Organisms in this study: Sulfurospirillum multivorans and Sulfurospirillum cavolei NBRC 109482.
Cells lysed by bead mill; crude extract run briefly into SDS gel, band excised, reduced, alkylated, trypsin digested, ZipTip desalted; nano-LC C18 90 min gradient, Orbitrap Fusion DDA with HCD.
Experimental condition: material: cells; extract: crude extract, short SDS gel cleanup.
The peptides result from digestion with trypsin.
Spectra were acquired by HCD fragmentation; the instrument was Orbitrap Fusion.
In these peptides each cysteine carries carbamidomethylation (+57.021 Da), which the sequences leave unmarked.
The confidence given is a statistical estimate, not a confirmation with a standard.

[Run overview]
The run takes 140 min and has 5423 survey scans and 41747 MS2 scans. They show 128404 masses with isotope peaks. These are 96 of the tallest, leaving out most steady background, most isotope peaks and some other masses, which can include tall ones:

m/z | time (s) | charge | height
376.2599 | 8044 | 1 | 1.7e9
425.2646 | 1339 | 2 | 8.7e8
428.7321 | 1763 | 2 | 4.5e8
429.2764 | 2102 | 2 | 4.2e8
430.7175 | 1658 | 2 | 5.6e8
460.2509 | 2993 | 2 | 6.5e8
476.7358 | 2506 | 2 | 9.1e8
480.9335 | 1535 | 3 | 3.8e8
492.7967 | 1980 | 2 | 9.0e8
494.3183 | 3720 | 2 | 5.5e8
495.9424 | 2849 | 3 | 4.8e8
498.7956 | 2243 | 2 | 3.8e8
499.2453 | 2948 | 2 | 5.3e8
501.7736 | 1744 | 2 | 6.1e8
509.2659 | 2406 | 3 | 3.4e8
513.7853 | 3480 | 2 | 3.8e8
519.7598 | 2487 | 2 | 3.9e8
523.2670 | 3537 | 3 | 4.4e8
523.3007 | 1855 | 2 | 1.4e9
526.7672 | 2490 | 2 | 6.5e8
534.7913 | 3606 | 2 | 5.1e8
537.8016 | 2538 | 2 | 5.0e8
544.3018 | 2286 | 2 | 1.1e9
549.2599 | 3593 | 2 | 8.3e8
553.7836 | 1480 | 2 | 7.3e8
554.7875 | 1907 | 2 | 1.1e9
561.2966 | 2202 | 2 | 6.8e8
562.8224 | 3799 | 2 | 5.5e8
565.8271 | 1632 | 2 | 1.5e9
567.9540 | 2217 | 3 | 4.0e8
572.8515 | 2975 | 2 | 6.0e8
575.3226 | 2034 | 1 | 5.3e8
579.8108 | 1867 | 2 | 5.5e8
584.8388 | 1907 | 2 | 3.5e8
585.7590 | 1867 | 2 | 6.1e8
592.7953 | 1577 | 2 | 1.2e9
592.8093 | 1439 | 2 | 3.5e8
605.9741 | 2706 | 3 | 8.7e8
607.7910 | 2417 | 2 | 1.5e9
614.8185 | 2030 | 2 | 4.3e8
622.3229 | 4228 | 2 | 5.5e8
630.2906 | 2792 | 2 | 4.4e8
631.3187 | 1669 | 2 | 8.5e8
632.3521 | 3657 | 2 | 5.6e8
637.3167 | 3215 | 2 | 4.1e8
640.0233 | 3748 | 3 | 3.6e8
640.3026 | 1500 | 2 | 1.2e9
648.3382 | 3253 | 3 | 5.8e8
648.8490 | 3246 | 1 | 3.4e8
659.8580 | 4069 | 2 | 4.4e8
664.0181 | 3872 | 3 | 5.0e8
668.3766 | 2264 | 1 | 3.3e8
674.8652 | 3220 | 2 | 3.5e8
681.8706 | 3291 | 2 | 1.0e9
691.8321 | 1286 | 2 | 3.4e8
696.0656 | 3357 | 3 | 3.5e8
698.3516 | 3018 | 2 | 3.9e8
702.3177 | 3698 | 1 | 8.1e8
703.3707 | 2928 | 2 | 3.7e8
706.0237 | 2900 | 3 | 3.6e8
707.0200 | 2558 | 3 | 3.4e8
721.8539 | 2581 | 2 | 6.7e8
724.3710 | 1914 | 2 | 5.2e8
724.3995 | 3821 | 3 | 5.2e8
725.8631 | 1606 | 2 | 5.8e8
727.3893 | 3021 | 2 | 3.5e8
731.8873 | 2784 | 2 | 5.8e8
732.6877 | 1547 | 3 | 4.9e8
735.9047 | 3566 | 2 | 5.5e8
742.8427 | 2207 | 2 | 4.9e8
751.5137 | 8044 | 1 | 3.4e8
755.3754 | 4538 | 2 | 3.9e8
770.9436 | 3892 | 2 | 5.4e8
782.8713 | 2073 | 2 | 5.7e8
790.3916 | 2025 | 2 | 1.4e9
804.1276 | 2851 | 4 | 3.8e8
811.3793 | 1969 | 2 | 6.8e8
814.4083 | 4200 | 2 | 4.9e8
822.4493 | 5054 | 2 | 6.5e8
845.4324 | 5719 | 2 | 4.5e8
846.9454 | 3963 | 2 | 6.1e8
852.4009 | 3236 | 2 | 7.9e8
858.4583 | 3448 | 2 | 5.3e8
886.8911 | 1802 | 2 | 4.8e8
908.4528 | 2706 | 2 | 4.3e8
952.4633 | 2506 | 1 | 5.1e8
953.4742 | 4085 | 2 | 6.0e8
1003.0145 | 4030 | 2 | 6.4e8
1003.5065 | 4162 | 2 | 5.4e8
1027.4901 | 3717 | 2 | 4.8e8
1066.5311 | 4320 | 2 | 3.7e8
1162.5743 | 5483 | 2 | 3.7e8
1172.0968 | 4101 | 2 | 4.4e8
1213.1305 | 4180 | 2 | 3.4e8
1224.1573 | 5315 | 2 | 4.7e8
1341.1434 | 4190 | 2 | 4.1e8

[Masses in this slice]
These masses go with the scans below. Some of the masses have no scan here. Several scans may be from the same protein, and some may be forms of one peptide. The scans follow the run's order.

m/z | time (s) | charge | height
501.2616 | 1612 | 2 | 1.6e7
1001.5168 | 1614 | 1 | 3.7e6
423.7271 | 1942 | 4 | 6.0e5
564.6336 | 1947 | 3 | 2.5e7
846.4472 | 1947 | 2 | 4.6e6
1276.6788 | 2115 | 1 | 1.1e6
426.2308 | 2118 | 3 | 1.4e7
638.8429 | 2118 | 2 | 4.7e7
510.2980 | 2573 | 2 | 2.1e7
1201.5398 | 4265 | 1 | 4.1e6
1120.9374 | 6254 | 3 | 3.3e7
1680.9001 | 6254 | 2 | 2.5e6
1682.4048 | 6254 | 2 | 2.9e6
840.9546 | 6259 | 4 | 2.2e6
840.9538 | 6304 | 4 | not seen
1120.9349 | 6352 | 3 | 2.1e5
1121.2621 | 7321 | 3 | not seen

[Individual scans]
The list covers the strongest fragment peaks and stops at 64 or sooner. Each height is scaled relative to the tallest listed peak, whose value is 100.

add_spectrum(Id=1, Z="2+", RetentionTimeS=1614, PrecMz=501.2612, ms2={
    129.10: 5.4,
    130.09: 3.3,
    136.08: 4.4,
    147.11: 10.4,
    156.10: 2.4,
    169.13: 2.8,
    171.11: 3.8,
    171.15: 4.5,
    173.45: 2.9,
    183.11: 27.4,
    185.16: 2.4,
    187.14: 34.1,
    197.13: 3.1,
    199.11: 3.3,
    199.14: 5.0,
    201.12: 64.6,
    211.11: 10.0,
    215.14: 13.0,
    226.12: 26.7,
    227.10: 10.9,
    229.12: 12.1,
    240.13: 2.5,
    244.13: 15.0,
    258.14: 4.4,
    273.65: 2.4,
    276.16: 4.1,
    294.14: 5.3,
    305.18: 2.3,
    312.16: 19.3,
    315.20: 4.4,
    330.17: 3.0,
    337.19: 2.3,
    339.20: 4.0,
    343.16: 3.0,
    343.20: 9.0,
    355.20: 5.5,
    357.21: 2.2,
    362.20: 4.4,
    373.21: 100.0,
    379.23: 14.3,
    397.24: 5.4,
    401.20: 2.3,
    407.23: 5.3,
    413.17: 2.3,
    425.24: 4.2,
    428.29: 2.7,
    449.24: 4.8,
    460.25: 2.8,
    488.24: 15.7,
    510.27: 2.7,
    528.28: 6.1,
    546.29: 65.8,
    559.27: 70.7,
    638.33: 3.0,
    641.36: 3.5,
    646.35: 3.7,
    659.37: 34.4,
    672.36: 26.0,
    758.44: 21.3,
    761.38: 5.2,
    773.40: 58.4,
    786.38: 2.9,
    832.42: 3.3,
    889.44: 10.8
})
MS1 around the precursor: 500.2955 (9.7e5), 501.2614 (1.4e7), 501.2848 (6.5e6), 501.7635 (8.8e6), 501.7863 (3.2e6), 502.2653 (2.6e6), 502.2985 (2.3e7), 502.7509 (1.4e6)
Proposed sequence: EVTIADPEK
ID confidence: 99%
From: Aldehyde ferredoxin oxidoreductase (aor, A0AA86AMM1)
Fragment annotation: 129.10 [y(1)-18], 130.09 [y(1)-17], 147.11 [y(1)], 187.14 [int. TI-28], 197.13 [int. TI-18], 199.11 [int. PE-28], 201.12 [a(2)], 211.11 [b(2)-18], 215.14 [int. TI], 227.10 [int. PE], 229.12 [b(2)], 258.14 [y(2)-18], 276.16 [y(2)], 312.16 [b(3)-18], 330.17 [b(3)], 355.20 [y(3)-18], 373.21 [y(3)], 401.20 [int. TIAD], 413.17 [int. ADPE], 425.24 [b(4)-18], 488.24 [y(4)], 559.27 [y(5)], 672.36 [y(6)], 773.40 [y(7)]
Probably mixed in: GSVVLPSGTGK/2 at m/z 501.28, with 244.13 [b(3)], 305.18 [y(3)], 343.20 [b(4)], 362.20 [y(4)], 449.24 [y(5)], 546.29 [y(6)], 659.37 [y(7)], 758.44 [y(8)]

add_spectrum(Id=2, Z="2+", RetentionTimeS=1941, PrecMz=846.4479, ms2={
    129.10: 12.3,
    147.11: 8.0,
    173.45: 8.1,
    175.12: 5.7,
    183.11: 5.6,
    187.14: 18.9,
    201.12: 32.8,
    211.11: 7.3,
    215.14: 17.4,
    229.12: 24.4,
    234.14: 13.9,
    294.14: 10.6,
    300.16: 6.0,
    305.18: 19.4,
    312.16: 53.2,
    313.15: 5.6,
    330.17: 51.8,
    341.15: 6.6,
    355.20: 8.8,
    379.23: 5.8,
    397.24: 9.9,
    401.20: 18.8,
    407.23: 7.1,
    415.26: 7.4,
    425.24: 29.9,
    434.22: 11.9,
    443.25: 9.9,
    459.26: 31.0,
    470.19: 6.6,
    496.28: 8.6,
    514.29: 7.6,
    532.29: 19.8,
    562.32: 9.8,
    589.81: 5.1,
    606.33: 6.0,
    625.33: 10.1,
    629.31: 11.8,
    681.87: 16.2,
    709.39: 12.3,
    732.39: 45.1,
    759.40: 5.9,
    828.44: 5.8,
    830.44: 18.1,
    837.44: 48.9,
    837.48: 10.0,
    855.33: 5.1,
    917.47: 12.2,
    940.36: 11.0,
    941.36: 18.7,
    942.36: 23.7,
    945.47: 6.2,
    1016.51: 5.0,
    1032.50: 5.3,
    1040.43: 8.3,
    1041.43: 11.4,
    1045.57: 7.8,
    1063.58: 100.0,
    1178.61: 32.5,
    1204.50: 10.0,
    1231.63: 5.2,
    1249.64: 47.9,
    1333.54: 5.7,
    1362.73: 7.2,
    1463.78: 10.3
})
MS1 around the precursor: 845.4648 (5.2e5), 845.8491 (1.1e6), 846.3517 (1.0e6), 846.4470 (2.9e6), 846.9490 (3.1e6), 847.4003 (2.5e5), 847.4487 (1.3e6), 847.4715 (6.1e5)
Relative to scan 1, this peptide measures about 690.37 Da heavier. The peaks in common include scan 1's b(2), b(3) and y(1). Shifted by that mass: scan 1's y(3) to 1063.58 (y(9) here), y(4) to 1178.61 (y(10) here), y(5) to 1249.64 (y(11) here), y(6) to 1362.73 (y(12) here), y(7) to 1463.78 (y(13) here).
Proposed sequence: EVTIADPEKFKEASK
ID confidence: 99%
From: Aldehyde ferredoxin oxidoreductase (aor, A0AA86AMM1)
Fragment annotation: 129.10 [y(1)-18], 147.11 [y(1)], 187.14 [int. TI-28], 201.12 [a(2)], 211.11 [b(2)-18], 215.14 [int. TI], 229.12 [b(2)], 234.14 [y(2)], 300.16 [int. IAD], 305.18 [y(3)], 312.16 [b(3)-18], 330.17 [b(3)], 355.20 [int. PEK], 401.20 [int. TIAD], 415.26 [a(4)], 425.24 [b(4)-18], 434.22 [y(4)], 443.25 [b(4)], 496.28 [b(5)-18], 514.29 [b(5)], 532.29 [y(9)^2+], 562.32 [y(5)], 589.81 [y(10)^2+], 625.33 [y(11)^2+], 629.31 [b(6)], 681.87 [y(12)^2+], 709.39 [y(6)], 732.39 [y(13)^2+], 759.40 [int. PEKFKE], 837.44 [parent-18^2+], 837.48 [y(7)], 1045.57 [y(9)-18], 1063.58 [y(9)], 1178.61 [y(10)], 1231.63 [y(11)-18], 1249.64 [y(11)], 1362.73 [y(12)], 1463.78 [y(13)]

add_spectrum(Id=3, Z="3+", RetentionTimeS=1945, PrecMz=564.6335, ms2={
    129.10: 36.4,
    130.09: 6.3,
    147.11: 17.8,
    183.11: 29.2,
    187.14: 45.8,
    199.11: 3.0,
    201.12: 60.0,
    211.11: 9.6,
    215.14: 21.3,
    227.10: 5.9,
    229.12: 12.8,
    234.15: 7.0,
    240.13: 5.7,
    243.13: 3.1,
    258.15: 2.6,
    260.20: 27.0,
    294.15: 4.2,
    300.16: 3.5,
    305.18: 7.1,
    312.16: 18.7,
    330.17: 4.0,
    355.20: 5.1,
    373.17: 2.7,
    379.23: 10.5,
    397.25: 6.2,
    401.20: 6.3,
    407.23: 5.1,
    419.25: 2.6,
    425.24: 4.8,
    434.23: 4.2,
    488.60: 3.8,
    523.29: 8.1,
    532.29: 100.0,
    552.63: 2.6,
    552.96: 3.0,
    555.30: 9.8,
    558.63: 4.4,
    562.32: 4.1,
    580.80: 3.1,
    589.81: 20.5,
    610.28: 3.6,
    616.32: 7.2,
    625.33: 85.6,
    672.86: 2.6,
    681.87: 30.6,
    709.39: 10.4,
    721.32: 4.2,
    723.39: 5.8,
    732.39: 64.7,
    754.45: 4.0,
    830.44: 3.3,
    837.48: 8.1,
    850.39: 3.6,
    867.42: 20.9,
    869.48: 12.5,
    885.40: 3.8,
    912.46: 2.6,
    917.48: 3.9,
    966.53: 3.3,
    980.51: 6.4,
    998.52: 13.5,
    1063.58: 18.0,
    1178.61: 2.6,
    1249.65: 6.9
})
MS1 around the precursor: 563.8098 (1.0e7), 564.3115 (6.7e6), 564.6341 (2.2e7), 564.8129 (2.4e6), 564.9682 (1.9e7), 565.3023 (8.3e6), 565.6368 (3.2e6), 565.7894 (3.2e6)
Same neutral mass as scan 2, at another charge and at about the same time. Recurring here: scan 2's y(9), y(9)^2+, y(10), y(10)^2+, y(11), y(11)^2+, y(12)^2+ and y(13)^2+.
Proposed sequence: EVTIADPEKFKEASK
ID confidence: 99%
From: Aldehyde ferredoxin oxidoreductase (aor, A0AA86AMM1)
Fragment annotation: 129.10 [y(1)-18], 130.09 [y(1)-17], 147.11 [y(1)], 187.14 [int. TI-28], 199.11 [int. PE-28], 201.12 [a(2)], 211.11 [b(2)-18], 215.14 [int. TI], 227.10 [int. PE], 229.12 [b(2)], 234.15 [y(2)], 240.13 [int. EK-18], 258.15 [int. EK], 300.16 [int. IAD], 305.18 [y(3)], 312.16 [b(3)-18], 330.17 [b(3)], 355.20 [y(6)^2+], 401.20 [int. TIAD], 419.25 [y(7)^2+], 425.24 [b(4)-18], 434.23 [y(4)], 488.60 [y(13)^3+], 523.29 [y(9)-18^2+], 532.29 [y(9)^2+], 558.63 [parent-18^3+], 562.32 [y(5)], 580.80 [y(10)-18^2+], 589.81 [y(10)^2+], 616.32 [y(11)-18^2+], 625.33 [y(11)^2+], 672.86 [y(12)-18^2+], 681.87 [y(12)^2+], 709.39 [y(6)], 723.39 [y(13)-18^2+], 732.39 [y(13)^2+], 837.48 [y(7)], 966.53 [y(8)], 1063.58 [y(9)], 1178.61 [y(10)], 1249.65 [y(11)]

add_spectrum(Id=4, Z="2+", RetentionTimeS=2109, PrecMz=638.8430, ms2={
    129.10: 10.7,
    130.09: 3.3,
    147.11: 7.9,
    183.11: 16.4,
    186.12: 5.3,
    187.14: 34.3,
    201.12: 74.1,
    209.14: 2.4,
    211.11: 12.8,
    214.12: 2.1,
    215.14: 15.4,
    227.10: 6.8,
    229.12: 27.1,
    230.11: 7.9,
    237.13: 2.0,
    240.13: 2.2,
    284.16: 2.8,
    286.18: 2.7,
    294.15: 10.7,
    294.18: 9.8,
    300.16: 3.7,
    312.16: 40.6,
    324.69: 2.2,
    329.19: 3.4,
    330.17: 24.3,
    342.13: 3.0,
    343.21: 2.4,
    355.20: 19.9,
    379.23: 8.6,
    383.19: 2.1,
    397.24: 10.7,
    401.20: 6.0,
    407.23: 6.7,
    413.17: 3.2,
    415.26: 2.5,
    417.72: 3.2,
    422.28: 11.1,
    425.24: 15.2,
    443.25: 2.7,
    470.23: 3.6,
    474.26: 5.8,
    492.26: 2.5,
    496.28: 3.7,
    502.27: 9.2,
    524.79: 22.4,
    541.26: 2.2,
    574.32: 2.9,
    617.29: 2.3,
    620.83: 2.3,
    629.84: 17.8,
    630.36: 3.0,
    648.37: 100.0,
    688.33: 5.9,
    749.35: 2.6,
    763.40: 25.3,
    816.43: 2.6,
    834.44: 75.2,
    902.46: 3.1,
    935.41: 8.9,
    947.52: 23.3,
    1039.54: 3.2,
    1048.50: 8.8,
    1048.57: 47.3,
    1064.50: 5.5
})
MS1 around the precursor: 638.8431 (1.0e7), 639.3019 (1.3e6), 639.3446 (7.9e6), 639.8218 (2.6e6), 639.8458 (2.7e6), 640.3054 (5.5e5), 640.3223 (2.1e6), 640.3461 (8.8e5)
Compared with scan 1, this peptide measures about 275.16 Da heavier. Shared peaks include scan 1's b(2), b(3) and y(1). Moved by the same mass: that scan's y(3) to 648.37 (y(5) here), y(4) to 763.40 (y(6) here), y(5) to 834.44 (y(7) here), y(6) to 947.52 (y(8) here), y(7) to 1048.57 (y(9) here).
Proposed sequence: EVTIADPEKFK
ID confidence: 99%
From: Aldehyde ferredoxin oxidoreductase (aor, A0AA86AMM1)
Fragment annotation: 129.10 [y(1)-18], 130.09 [y(1)-17], 147.11 [y(1)], 187.14 [int. TI-28], 201.12 [a(2)], 211.11 [b(2)-18], 215.14 [int. TI], 227.10 [int. PE], 229.12 [b(2)], 286.18 [int. TIA], 294.18 [y(2)], 300.16 [int. IAD], 312.16 [b(3)-18], 324.69 [y(5)^2+], 330.17 [b(3)], 342.13 [int. DPE], 355.20 [int. PEK], 401.20 [int. TIAD], 413.17 [int. ADPE], 415.26 [a(4)], 417.72 [y(7)^2+], 422.28 [y(3)], 425.24 [b(4)-18], 443.25 [b(4)], 470.23 [int. DPEK], 474.26 [y(8)^2+], 492.26 [b(9)^2+], 496.28 [b(5)-18], 502.27 [int. PEKF], 524.79 [y(9)^2+], 574.32 [y(10)^2+], 629.84 [parent-18^2+], 630.36 [y(5)-18], 648.37 [y(5)], 763.40 [y(6)], 816.43 [y(7)-18], 834.44 [y(7)], 947.52 [y(8)], 1048.57 [y(9)]

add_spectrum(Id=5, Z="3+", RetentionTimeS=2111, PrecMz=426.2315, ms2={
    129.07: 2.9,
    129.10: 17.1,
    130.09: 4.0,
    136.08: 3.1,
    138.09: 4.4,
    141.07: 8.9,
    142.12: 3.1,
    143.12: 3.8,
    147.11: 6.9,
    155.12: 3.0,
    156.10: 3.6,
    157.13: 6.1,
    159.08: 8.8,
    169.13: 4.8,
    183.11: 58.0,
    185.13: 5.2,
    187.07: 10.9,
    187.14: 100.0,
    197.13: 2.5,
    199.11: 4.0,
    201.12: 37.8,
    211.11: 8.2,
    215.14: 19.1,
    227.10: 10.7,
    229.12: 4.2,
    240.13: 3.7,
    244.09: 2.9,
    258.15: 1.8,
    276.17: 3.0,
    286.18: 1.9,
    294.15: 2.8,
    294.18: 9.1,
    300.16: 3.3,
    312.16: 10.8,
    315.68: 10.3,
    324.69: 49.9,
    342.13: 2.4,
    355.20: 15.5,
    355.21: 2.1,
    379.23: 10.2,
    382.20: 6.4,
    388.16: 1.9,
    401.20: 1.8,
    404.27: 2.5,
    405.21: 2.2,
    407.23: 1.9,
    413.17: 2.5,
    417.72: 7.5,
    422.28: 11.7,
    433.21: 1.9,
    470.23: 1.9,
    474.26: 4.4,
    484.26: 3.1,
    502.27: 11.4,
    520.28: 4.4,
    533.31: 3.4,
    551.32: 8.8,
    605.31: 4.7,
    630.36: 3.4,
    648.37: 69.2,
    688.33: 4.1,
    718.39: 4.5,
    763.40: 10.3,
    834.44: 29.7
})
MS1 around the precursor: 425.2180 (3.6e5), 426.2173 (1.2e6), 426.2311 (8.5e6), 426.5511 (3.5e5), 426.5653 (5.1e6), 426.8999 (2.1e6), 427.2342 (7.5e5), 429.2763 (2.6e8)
The same neutral mass as scan 4, in a different charge state and at about the same time. Shared peaks include scan 4's y(2), y(3), y(5), y(5)^2+, y(6), y(7), y(7)^2+ and y(8)^2+.
Proposed sequence: EVTIADPEKFK
ID confidence: 99%
From: Aldehyde ferredoxin oxidoreductase (aor, A0AA86AMM1)
Fragment annotation: 129.10 [y(1)-18], 130.09 [y(1)-17], 147.11 [y(1)], 157.13 [int. IA-28], 159.08 [int. AD-28], 185.13 [int. IA], 187.07 [int. AD], 187.14 [int. TI-28], 197.13 [int. TI-18], 199.11 [int. PE-28], 201.12 [a(2)], 211.11 [b(2)-18], 215.14 [int. TI], 227.10 [int. PE], 229.12 [b(2)], 240.13 [int. EK-18], 258.15 [int. EK], 276.17 [y(2)-18], 286.18 [int. TIA], 294.18 [y(2)], 300.16 [int. IAD], 312.16 [b(3)-18], 315.68 [y(5)-18^2+], 324.69 [y(5)^2+], 342.13 [int. DPE], 355.20 [int. PEK], 382.20 [y(6)^2+], 401.20 [int. TIAD], 404.27 [y(3)-18], 405.21 [int. EKF], 413.17 [int. ADPE], 417.72 [y(7)^2+], 422.28 [y(3)], 470.23 [int. DPEK], 474.26 [y(8)^2+], 502.27 [int. PEKF], 533.31 [y(4)-18], 551.32 [y(4)], 630.36 [y(5)-18], 648.37 [y(5)], 763.40 [y(6)], 834.44 [y(7)]

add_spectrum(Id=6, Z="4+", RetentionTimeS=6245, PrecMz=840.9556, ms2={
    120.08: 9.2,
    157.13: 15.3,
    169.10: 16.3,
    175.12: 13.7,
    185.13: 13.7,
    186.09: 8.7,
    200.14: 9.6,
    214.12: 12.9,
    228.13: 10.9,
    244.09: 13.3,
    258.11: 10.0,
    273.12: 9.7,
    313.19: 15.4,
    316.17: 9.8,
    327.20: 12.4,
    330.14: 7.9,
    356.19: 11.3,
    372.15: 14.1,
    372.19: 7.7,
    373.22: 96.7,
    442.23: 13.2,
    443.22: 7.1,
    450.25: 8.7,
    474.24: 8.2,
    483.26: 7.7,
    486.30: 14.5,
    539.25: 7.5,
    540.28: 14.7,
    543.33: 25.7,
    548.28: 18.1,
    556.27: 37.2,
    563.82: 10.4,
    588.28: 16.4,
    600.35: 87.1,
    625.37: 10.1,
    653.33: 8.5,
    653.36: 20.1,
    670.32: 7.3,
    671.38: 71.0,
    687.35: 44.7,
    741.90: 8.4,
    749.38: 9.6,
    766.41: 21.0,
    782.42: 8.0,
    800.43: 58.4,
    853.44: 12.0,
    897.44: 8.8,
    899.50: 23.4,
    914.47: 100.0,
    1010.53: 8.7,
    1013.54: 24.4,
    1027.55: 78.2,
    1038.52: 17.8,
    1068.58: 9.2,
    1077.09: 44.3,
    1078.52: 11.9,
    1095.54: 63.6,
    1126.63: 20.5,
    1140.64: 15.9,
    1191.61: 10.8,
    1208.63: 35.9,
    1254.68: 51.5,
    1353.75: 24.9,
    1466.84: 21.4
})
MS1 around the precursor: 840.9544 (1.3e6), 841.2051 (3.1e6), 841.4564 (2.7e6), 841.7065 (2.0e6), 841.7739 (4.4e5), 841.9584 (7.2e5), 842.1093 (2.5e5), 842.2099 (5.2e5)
Proposed sequence: ALQENPISGQGLPAFGTNVLVNILNEAGGLPTR
ID confidence: 99%
From: Aldehyde ferredoxin oxidoreductase (aor, A0AA86AMM1)
Fragment annotation: 120.08 [immonium F], 157.13 [a(2)], 169.10 [int. PA], 175.12 [y(1)], 185.13 [b(2)], 186.09 [int. GQ], 200.14 [int. NI-28], 214.12 [int. NV], 228.13 [int. NI], 244.09 [int. EN], 258.11 [int. QE], 273.12 [int. SGQ], 313.19 [b(3)], 316.17 [int. PAF], 327.20 [int. NVL], 330.14 [int. SGQG], 356.19 [y(3)-17], 372.15 [int. QEN], 372.19 [int. GTNV], 373.22 [y(3)], 442.23 [b(4)], 474.24 [int. PAFGT], 483.26 [int. PISGQ], 486.30 [y(4)], 539.25 [b(5)-17], 540.28 [int. PISGQG], 543.33 [y(5)], 556.27 [b(5)], 588.28 [int. PAFGTN], 600.35 [y(6)], 653.33 [b(6)], 671.38 [y(7)], 749.38 [b(7)-17], 766.41 [b(7)], 782.42 [y(8)-18], 800.43 [y(8)], 853.44 [b(8)], 897.44 [y(9)-17], 914.47 [y(9)], 1010.53 [y(10)-17], 1027.55 [y(10)], 1038.52 [b(10)], 1068.58 [y(21)-17^2+], 1077.09 [y(21)^2+], 1078.52 [b(11)-17], 1095.54 [b(11)], 1140.64 [y(11)], 1191.61 [b(12)-17], 1208.63 [b(12)], 1254.68 [y(12)], 1353.75 [y(13)], 1466.84 [y(14)]

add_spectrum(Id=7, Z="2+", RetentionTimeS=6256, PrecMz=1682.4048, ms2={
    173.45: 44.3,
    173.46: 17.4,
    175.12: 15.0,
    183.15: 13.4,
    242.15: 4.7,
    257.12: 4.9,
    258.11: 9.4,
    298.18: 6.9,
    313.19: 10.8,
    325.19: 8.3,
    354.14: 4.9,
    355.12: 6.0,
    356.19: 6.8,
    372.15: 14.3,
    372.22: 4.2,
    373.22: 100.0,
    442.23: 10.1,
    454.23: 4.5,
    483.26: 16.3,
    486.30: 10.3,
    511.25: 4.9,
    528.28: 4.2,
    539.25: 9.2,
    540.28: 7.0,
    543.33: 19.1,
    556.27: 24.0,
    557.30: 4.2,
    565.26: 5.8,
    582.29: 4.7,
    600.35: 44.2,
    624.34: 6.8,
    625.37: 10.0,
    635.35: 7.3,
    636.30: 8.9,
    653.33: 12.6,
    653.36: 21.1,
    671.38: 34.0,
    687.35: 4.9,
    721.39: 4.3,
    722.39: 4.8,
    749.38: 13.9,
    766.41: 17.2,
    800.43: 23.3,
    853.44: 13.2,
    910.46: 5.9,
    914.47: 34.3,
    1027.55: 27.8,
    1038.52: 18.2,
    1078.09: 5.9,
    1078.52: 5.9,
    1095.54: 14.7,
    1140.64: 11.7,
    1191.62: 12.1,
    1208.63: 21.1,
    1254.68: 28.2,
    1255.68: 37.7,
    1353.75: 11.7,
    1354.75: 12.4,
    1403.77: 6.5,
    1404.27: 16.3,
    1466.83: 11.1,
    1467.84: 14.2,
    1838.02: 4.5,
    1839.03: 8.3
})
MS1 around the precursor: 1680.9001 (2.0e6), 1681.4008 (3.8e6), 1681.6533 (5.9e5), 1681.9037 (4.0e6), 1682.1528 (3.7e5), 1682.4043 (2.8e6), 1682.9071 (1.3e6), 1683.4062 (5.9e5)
Proposed sequence: ALQENPISGQGLPAFGTNVLVNILNEAGGLPTR via the M+3 peak
ID confidence: 98%
From: Aldehyde ferredoxin oxidoreductase (aor, A0AA86AMM1)
Fragment annotation: 175.12 [y(1)], 242.15 [int. LQ], 258.11 [int. QE], 298.18 [int. PIS], 313.19 [b(3)], 325.19 [int. NPI], 354.14 [int. QEN-18], 356.19 [y(3)-17], 372.15 [int. QEN], 373.22 [y(3)], 442.23 [b(4)], 454.23 [int. ENPI], 483.26 [int. PISGQ], 486.30 [y(4)], 528.28 [a(5)], 539.25 [b(5)-17], 540.28 [int. PISGQG], 543.33 [y(5)], 556.27 [b(5)], 600.35 [y(6)], 636.30 [b(6)-17], 653.33 [b(6)], 671.38 [y(7)], 749.38 [b(7)-17], 766.41 [b(7)], 800.43 [y(8)], 853.44 [b(8)], 910.46 [b(9)], 914.47 [y(9)], 1027.55 [y(10)], 1038.52 [b(10)], 1078.52 [b(11)-17], 1095.54 [b(11)], 1140.64 [y(11)], 1208.63 [b(12)], 1254.68 [y(12)], 1255.68 [y(12) iso1], 1353.75 [y(13)], 1354.75 [y(27)^2+], 1466.83 [y(14)], 1467.84 [y(14) iso1], 1838.02 [y(18)], 1839.03 [y(18) iso1]

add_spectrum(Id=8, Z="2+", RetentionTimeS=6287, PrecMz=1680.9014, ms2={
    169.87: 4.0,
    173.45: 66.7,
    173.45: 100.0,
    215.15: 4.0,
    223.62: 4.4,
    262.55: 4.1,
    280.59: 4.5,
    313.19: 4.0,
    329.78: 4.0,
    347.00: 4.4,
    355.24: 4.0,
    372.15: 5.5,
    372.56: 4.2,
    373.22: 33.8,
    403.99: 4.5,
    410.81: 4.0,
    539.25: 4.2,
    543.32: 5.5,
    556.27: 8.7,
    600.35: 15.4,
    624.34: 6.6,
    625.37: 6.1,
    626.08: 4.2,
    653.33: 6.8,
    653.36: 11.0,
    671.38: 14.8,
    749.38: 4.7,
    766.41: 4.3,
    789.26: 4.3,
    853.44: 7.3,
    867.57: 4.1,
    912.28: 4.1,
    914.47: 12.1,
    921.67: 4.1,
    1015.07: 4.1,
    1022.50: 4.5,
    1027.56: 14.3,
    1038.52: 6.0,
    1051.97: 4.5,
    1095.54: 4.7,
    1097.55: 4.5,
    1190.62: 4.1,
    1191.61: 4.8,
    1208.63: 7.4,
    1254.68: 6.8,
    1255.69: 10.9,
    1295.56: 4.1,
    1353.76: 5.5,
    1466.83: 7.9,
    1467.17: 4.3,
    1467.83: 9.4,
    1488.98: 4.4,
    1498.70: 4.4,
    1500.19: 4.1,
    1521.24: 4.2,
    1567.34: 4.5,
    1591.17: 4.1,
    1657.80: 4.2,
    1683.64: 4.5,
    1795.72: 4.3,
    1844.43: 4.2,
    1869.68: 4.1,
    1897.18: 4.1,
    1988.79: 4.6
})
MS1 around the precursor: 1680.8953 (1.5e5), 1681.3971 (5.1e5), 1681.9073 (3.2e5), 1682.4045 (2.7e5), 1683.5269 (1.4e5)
The same neutral mass as scan 6, in a different charge state. The peaks in common include that scan's y(5), y(6), y(7), y(9), y(10), y(12), y(13) and y(14).
Proposed sequence: ALQENPISGQGLPAFGTNVLVNILNEAGGLPTR
ID confidence: 99%
From: Aldehyde ferredoxin oxidoreductase (aor, A0AA86AMM1)
Fragment annotation: 313.19 [b(3)], 372.15 [int. QEN], 373.22 [y(3)], 539.25 [b(5)-17], 543.32 [y(5)], 556.27 [b(5)], 600.35 [y(6)], 653.33 [b(6)], 671.38 [y(7)], 749.38 [b(7)-17], 766.41 [b(7)], 853.44 [b(8)], 914.47 [y(9)], 1027.56 [y(10)], 1038.52 [b(10)], 1095.54 [b(11)], 1190.62 [b(12)-18], 1191.61 [b(12)-17], 1208.63 [b(12)], 1254.68 [y(12)], 1353.76 [y(13)], 1466.83 [y(14)], 1467.83 [y(14) iso1]

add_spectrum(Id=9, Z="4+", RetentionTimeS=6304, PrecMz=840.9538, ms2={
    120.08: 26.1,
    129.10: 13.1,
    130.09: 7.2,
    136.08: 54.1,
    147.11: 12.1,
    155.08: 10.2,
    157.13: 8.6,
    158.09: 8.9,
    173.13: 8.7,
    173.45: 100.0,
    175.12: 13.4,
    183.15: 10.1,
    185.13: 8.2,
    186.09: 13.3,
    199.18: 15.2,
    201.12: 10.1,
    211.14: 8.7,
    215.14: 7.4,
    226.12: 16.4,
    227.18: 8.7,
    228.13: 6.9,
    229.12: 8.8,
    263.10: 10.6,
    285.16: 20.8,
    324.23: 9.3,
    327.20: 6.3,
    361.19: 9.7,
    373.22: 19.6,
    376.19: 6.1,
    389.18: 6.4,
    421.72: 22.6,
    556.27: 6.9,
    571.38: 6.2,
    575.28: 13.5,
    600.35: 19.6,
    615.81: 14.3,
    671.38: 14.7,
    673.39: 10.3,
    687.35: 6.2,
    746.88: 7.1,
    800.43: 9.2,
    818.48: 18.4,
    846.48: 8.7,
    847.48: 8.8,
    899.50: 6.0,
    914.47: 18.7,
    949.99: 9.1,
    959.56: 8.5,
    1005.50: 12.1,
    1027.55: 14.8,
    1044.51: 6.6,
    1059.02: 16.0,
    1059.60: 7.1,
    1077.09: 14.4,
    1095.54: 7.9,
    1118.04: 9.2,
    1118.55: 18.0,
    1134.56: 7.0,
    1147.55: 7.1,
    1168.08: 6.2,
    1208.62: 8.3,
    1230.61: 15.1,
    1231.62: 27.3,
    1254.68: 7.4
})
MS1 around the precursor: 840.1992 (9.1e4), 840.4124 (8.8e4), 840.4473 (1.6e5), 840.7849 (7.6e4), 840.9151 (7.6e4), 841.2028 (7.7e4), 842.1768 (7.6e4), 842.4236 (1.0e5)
Same neutral mass as scan 8, in a different charge state and at about the same time. Recurring here: scan 8's b(11), b(12), y(3), y(6), y(7), y(9), y(10) and y(12).
Proposed sequence: ALQENPISGQGLPAFGTNVLVNILNEAGGLPTR
ID confidence: 90%
From: Aldehyde ferredoxin oxidoreductase (aor, A0AA86AMM1)
Fragment annotation: 120.08 [immonium F], 157.13 [a(2)], 158.09 [y(1)-17], 175.12 [y(1)], 185.13 [b(2)], 186.09 [int. AGG], 228.13 [int. GGL], 327.20 [int. NVL], 373.22 [y(3)], 556.27 [b(5)], 600.35 [y(6)], 671.38 [y(7)], 800.43 [y(8)], 914.47 [y(9)], 1027.55 [y(10)], 1077.09 [y(21)^2+], 1095.54 [b(11)], 1208.62 [b(12)], 1254.68 [y(12)]
Probably mixed in: FDLPILFLIDTPGAYPGLAAEER/3 at m/z 840.11, with 263.10 [b(2)], 376.19 [b(3)], 575.28 [y(5)], 846.48 [b(7)], 959.56 [b(8)], 1005.50 [y(9)], 1230.61 [y(12)]

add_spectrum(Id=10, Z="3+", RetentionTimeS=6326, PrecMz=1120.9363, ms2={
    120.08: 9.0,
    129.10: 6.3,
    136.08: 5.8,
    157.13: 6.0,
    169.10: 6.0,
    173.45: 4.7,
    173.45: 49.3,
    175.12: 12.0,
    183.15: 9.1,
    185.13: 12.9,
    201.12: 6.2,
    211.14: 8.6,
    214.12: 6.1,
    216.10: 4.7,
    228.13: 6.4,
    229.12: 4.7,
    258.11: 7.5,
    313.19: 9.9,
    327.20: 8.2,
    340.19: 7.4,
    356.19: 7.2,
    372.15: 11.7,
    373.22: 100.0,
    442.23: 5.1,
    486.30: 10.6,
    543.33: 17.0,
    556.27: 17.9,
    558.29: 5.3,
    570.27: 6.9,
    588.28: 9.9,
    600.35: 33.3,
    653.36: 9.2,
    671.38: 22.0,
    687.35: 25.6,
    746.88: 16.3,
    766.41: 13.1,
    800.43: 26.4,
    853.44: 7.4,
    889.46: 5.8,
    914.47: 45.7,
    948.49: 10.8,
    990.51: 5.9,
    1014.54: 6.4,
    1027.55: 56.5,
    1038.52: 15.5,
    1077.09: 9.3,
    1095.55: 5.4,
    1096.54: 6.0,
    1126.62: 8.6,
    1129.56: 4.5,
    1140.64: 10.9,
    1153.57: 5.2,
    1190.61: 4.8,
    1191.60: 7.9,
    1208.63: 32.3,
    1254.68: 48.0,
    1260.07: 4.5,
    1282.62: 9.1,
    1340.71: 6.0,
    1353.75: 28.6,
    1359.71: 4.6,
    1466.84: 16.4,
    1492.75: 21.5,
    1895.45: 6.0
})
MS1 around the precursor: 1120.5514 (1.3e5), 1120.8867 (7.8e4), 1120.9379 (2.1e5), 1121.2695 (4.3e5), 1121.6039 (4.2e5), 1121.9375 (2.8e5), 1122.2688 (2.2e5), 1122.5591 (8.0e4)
Same neutral mass as scan 9, at another charge and at about the same time. Shared peaks include scan 9's y(3), y(6), y(7), y(8), y(9), y(10), y(12) and y(21)^2+.
Proposed sequence: ALQENPISGQGLPAFGTNVLVNILNEAGGLPTR
ID confidence: 99%
From: Aldehyde ferredoxin oxidoreductase (aor, A0AA86AMM1)
Fragment annotation: 120.08 [immonium F], 157.13 [a(2)], 169.10 [int. PA], 175.12 [y(1)], 183.15 [int. PI-28], 185.13 [b(2)], 201.12 [int. IS], 211.14 [int. PI], 214.12 [int. NV], 216.10 [int. TN], 228.13 [int. NI], 258.11 [int. QE], 313.19 [b(3)], 327.20 [int. NVL], 356.19 [y(3)-17], 372.15 [int. QEN], 373.22 [y(3)], 442.23 [b(4)], 486.30 [y(4)], 543.33 [y(5)], 556.27 [b(5)], 588.28 [int. PAFGTN], 600.35 [y(6)], 671.38 [y(7)], 766.41 [b(7)], 800.43 [y(8)], 853.44 [b(8)], 914.47 [y(9)], 1027.55 [y(10)], 1038.52 [b(10)], 1077.09 [y(21)^2+], 1095.55 [b(11)], 1140.64 [y(11)], 1190.61 [b(12)-18], 1191.60 [b(12)-17], 1208.63 [b(12)], 1254.68 [y(12)], 1353.75 [y(13)], 1466.84 [y(14)]

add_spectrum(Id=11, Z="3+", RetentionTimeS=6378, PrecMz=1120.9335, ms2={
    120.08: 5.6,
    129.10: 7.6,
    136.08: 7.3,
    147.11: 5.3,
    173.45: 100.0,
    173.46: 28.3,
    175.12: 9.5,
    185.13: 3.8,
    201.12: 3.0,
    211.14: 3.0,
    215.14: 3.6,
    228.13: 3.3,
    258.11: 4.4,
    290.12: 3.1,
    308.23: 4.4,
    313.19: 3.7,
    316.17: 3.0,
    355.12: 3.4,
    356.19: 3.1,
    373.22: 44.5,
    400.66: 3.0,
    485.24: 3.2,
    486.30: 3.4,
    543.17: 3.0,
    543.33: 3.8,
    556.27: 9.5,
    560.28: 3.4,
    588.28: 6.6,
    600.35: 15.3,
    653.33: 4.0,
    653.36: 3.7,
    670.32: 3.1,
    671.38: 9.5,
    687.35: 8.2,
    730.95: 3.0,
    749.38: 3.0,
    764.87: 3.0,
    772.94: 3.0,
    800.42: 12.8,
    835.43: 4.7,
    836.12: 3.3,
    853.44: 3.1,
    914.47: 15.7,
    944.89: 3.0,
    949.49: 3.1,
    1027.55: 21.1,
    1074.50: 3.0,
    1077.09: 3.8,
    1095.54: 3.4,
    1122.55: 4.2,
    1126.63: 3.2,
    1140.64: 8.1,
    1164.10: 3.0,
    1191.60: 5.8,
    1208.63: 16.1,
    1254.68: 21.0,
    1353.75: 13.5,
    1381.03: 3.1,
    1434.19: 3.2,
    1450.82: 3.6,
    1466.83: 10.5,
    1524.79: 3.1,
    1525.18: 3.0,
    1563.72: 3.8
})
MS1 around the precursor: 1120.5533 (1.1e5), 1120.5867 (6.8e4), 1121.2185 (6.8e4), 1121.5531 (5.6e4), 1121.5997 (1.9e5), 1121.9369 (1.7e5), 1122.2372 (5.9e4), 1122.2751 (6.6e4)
Same neutral mass as scan 9, at another charge. The peaks in common include scan 9's y(3), y(6), y(7), y(8), y(9), y(10), y(12) and y(21)^2+.
Proposed sequence: ALQENPISGQGLPAFGTNVLVNILNEAGGLPTR
ID confidence: 99%
From: Aldehyde ferredoxin oxidoreductase (aor, A0AA86AMM1)
Fragment annotation: 120.08 [immonium F], 175.12 [y(1)], 185.13 [b(2)], 201.12 [int. IS], 211.14 [int. PI], 228.13 [int. NI], 258.11 [int. QE], 313.19 [b(3)], 316.17 [int. PAF], 356.19 [y(3)-17], 373.22 [y(3)], 485.24 [int. LQEN], 486.30 [y(4)], 543.33 [y(5)], 556.27 [b(5)], 588.28 [int. PAFGTN], 600.35 [y(6)], 653.33 [b(6)], 671.38 [y(7)], 749.38 [b(7)-17], 800.42 [y(8)], 835.43 [b(8)-18], 853.44 [b(8)], 914.47 [y(9)], 1027.55 [y(10)], 1077.09 [y(21)^2+], 1095.54 [b(11)], 1140.64 [y(11)], 1191.60 [b(12)-17], 1208.63 [b(12)], 1254.68 [y(12)], 1353.75 [y(13)], 1466.83 [y(14)]

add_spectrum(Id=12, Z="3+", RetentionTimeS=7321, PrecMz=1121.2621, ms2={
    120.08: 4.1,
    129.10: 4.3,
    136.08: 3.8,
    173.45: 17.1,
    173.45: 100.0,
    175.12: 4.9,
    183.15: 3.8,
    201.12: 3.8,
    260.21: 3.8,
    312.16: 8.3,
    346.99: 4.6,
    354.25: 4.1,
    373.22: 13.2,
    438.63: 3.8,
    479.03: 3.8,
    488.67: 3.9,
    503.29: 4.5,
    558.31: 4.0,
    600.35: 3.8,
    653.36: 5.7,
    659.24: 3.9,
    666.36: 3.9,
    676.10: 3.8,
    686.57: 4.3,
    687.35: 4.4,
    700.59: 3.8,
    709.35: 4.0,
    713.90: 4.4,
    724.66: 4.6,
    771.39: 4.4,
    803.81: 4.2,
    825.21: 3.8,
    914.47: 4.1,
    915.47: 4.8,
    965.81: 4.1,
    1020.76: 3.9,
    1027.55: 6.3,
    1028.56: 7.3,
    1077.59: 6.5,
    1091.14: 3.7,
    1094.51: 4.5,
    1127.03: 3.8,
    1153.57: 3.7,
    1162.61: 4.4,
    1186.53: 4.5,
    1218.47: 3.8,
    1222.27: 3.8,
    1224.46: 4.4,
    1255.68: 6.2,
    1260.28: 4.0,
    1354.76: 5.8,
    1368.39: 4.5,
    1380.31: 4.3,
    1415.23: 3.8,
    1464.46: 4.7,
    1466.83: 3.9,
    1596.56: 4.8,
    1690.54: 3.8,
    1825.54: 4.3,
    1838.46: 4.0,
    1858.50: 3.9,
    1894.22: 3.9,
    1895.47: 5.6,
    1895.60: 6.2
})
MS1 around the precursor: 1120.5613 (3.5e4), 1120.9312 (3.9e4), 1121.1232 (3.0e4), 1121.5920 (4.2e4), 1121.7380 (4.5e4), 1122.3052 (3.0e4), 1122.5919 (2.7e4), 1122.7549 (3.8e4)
Against scan 6, the neutral mass is about 0.97 Da heavier. Recurring here: that scan's y(1), y(3), y(6), y(9) and y(10). Moved by the same mass, divided by the ion's charge: that scan's y(21)^2+ to 1077.59.
Proposed sequence: ALQENPISGQGLPAFGTNVLVN[Deamidated]ILNEAGGLPTR
ID confidence: 80%
Not ruled out: ALQENPISGQGLPAFGTN[Deamidated]VLVNILNEAGGLPTR, probability 5%; anything else, probability 15%
Too few site-determining ions to place the modification firmly.
From: Aldehyde ferredoxin oxidoreductase (aor, A0AA86AMM1)
Fragment annotation for the first candidate: 120.08 [immonium F], 175.12 [y(1)], 373.22 [y(3)], 600.35 [y(6)], 914.47 [y(9)], 1027.55 [y(10)], 1028.56 [y(10) iso1], 1077.59 [y(21)^2+]

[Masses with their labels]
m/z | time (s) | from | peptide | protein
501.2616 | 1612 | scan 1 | EVTIADPEK | aor
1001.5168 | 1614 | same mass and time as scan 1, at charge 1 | EVTIADPEK | aor
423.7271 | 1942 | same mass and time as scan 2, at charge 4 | EVTIADPEKFKEASK | aor
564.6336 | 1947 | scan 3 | EVTIADPEKFKEASK | aor
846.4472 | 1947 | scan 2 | EVTIADPEKFKEASK | aor
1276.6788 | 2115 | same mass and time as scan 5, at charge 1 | EVTIADPEKFK | aor
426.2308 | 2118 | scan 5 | EVTIADPEKFK | aor
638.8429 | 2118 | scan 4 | EVTIADPEKFK | aor
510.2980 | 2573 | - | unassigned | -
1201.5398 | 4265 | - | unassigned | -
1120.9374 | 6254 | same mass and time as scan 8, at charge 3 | ALQENPISGQGLPAFGTNVLVNILNEAGGLPTR | aor
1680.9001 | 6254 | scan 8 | ALQENPISGQGLPAFGTNVLVNILNEAGGLPTR | aor
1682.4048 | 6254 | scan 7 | ALQENPISGQGLPAFGTNVLVNILNEAGGLPTR via the M+3 peak | aor
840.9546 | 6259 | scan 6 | ALQENPISGQGLPAFGTNVLVNILNEAGGLPTR | aor
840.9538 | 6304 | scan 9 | ALQENPISGQGLPAFGTNVLVNILNEAGGLPTR | aor
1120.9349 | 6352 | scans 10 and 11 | ALQENPISGQGLPAFGTNVLVNILNEAGGLPTR | aor
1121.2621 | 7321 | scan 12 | ALQENPISGQGLPAFGTNVLVN[Deamidated]ILNEAGGLPTR (site uncertain) | aor

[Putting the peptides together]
- Scans 1, 2, 3, 4, 5, 6, 7, 8, 9, 10, 11 and 12: 4 peptides of Aldehyde ferredoxin oxidoreductase (aor, A0AA86AMM1). These scans cover residues 211-225 and 230-262 of its 578 residues.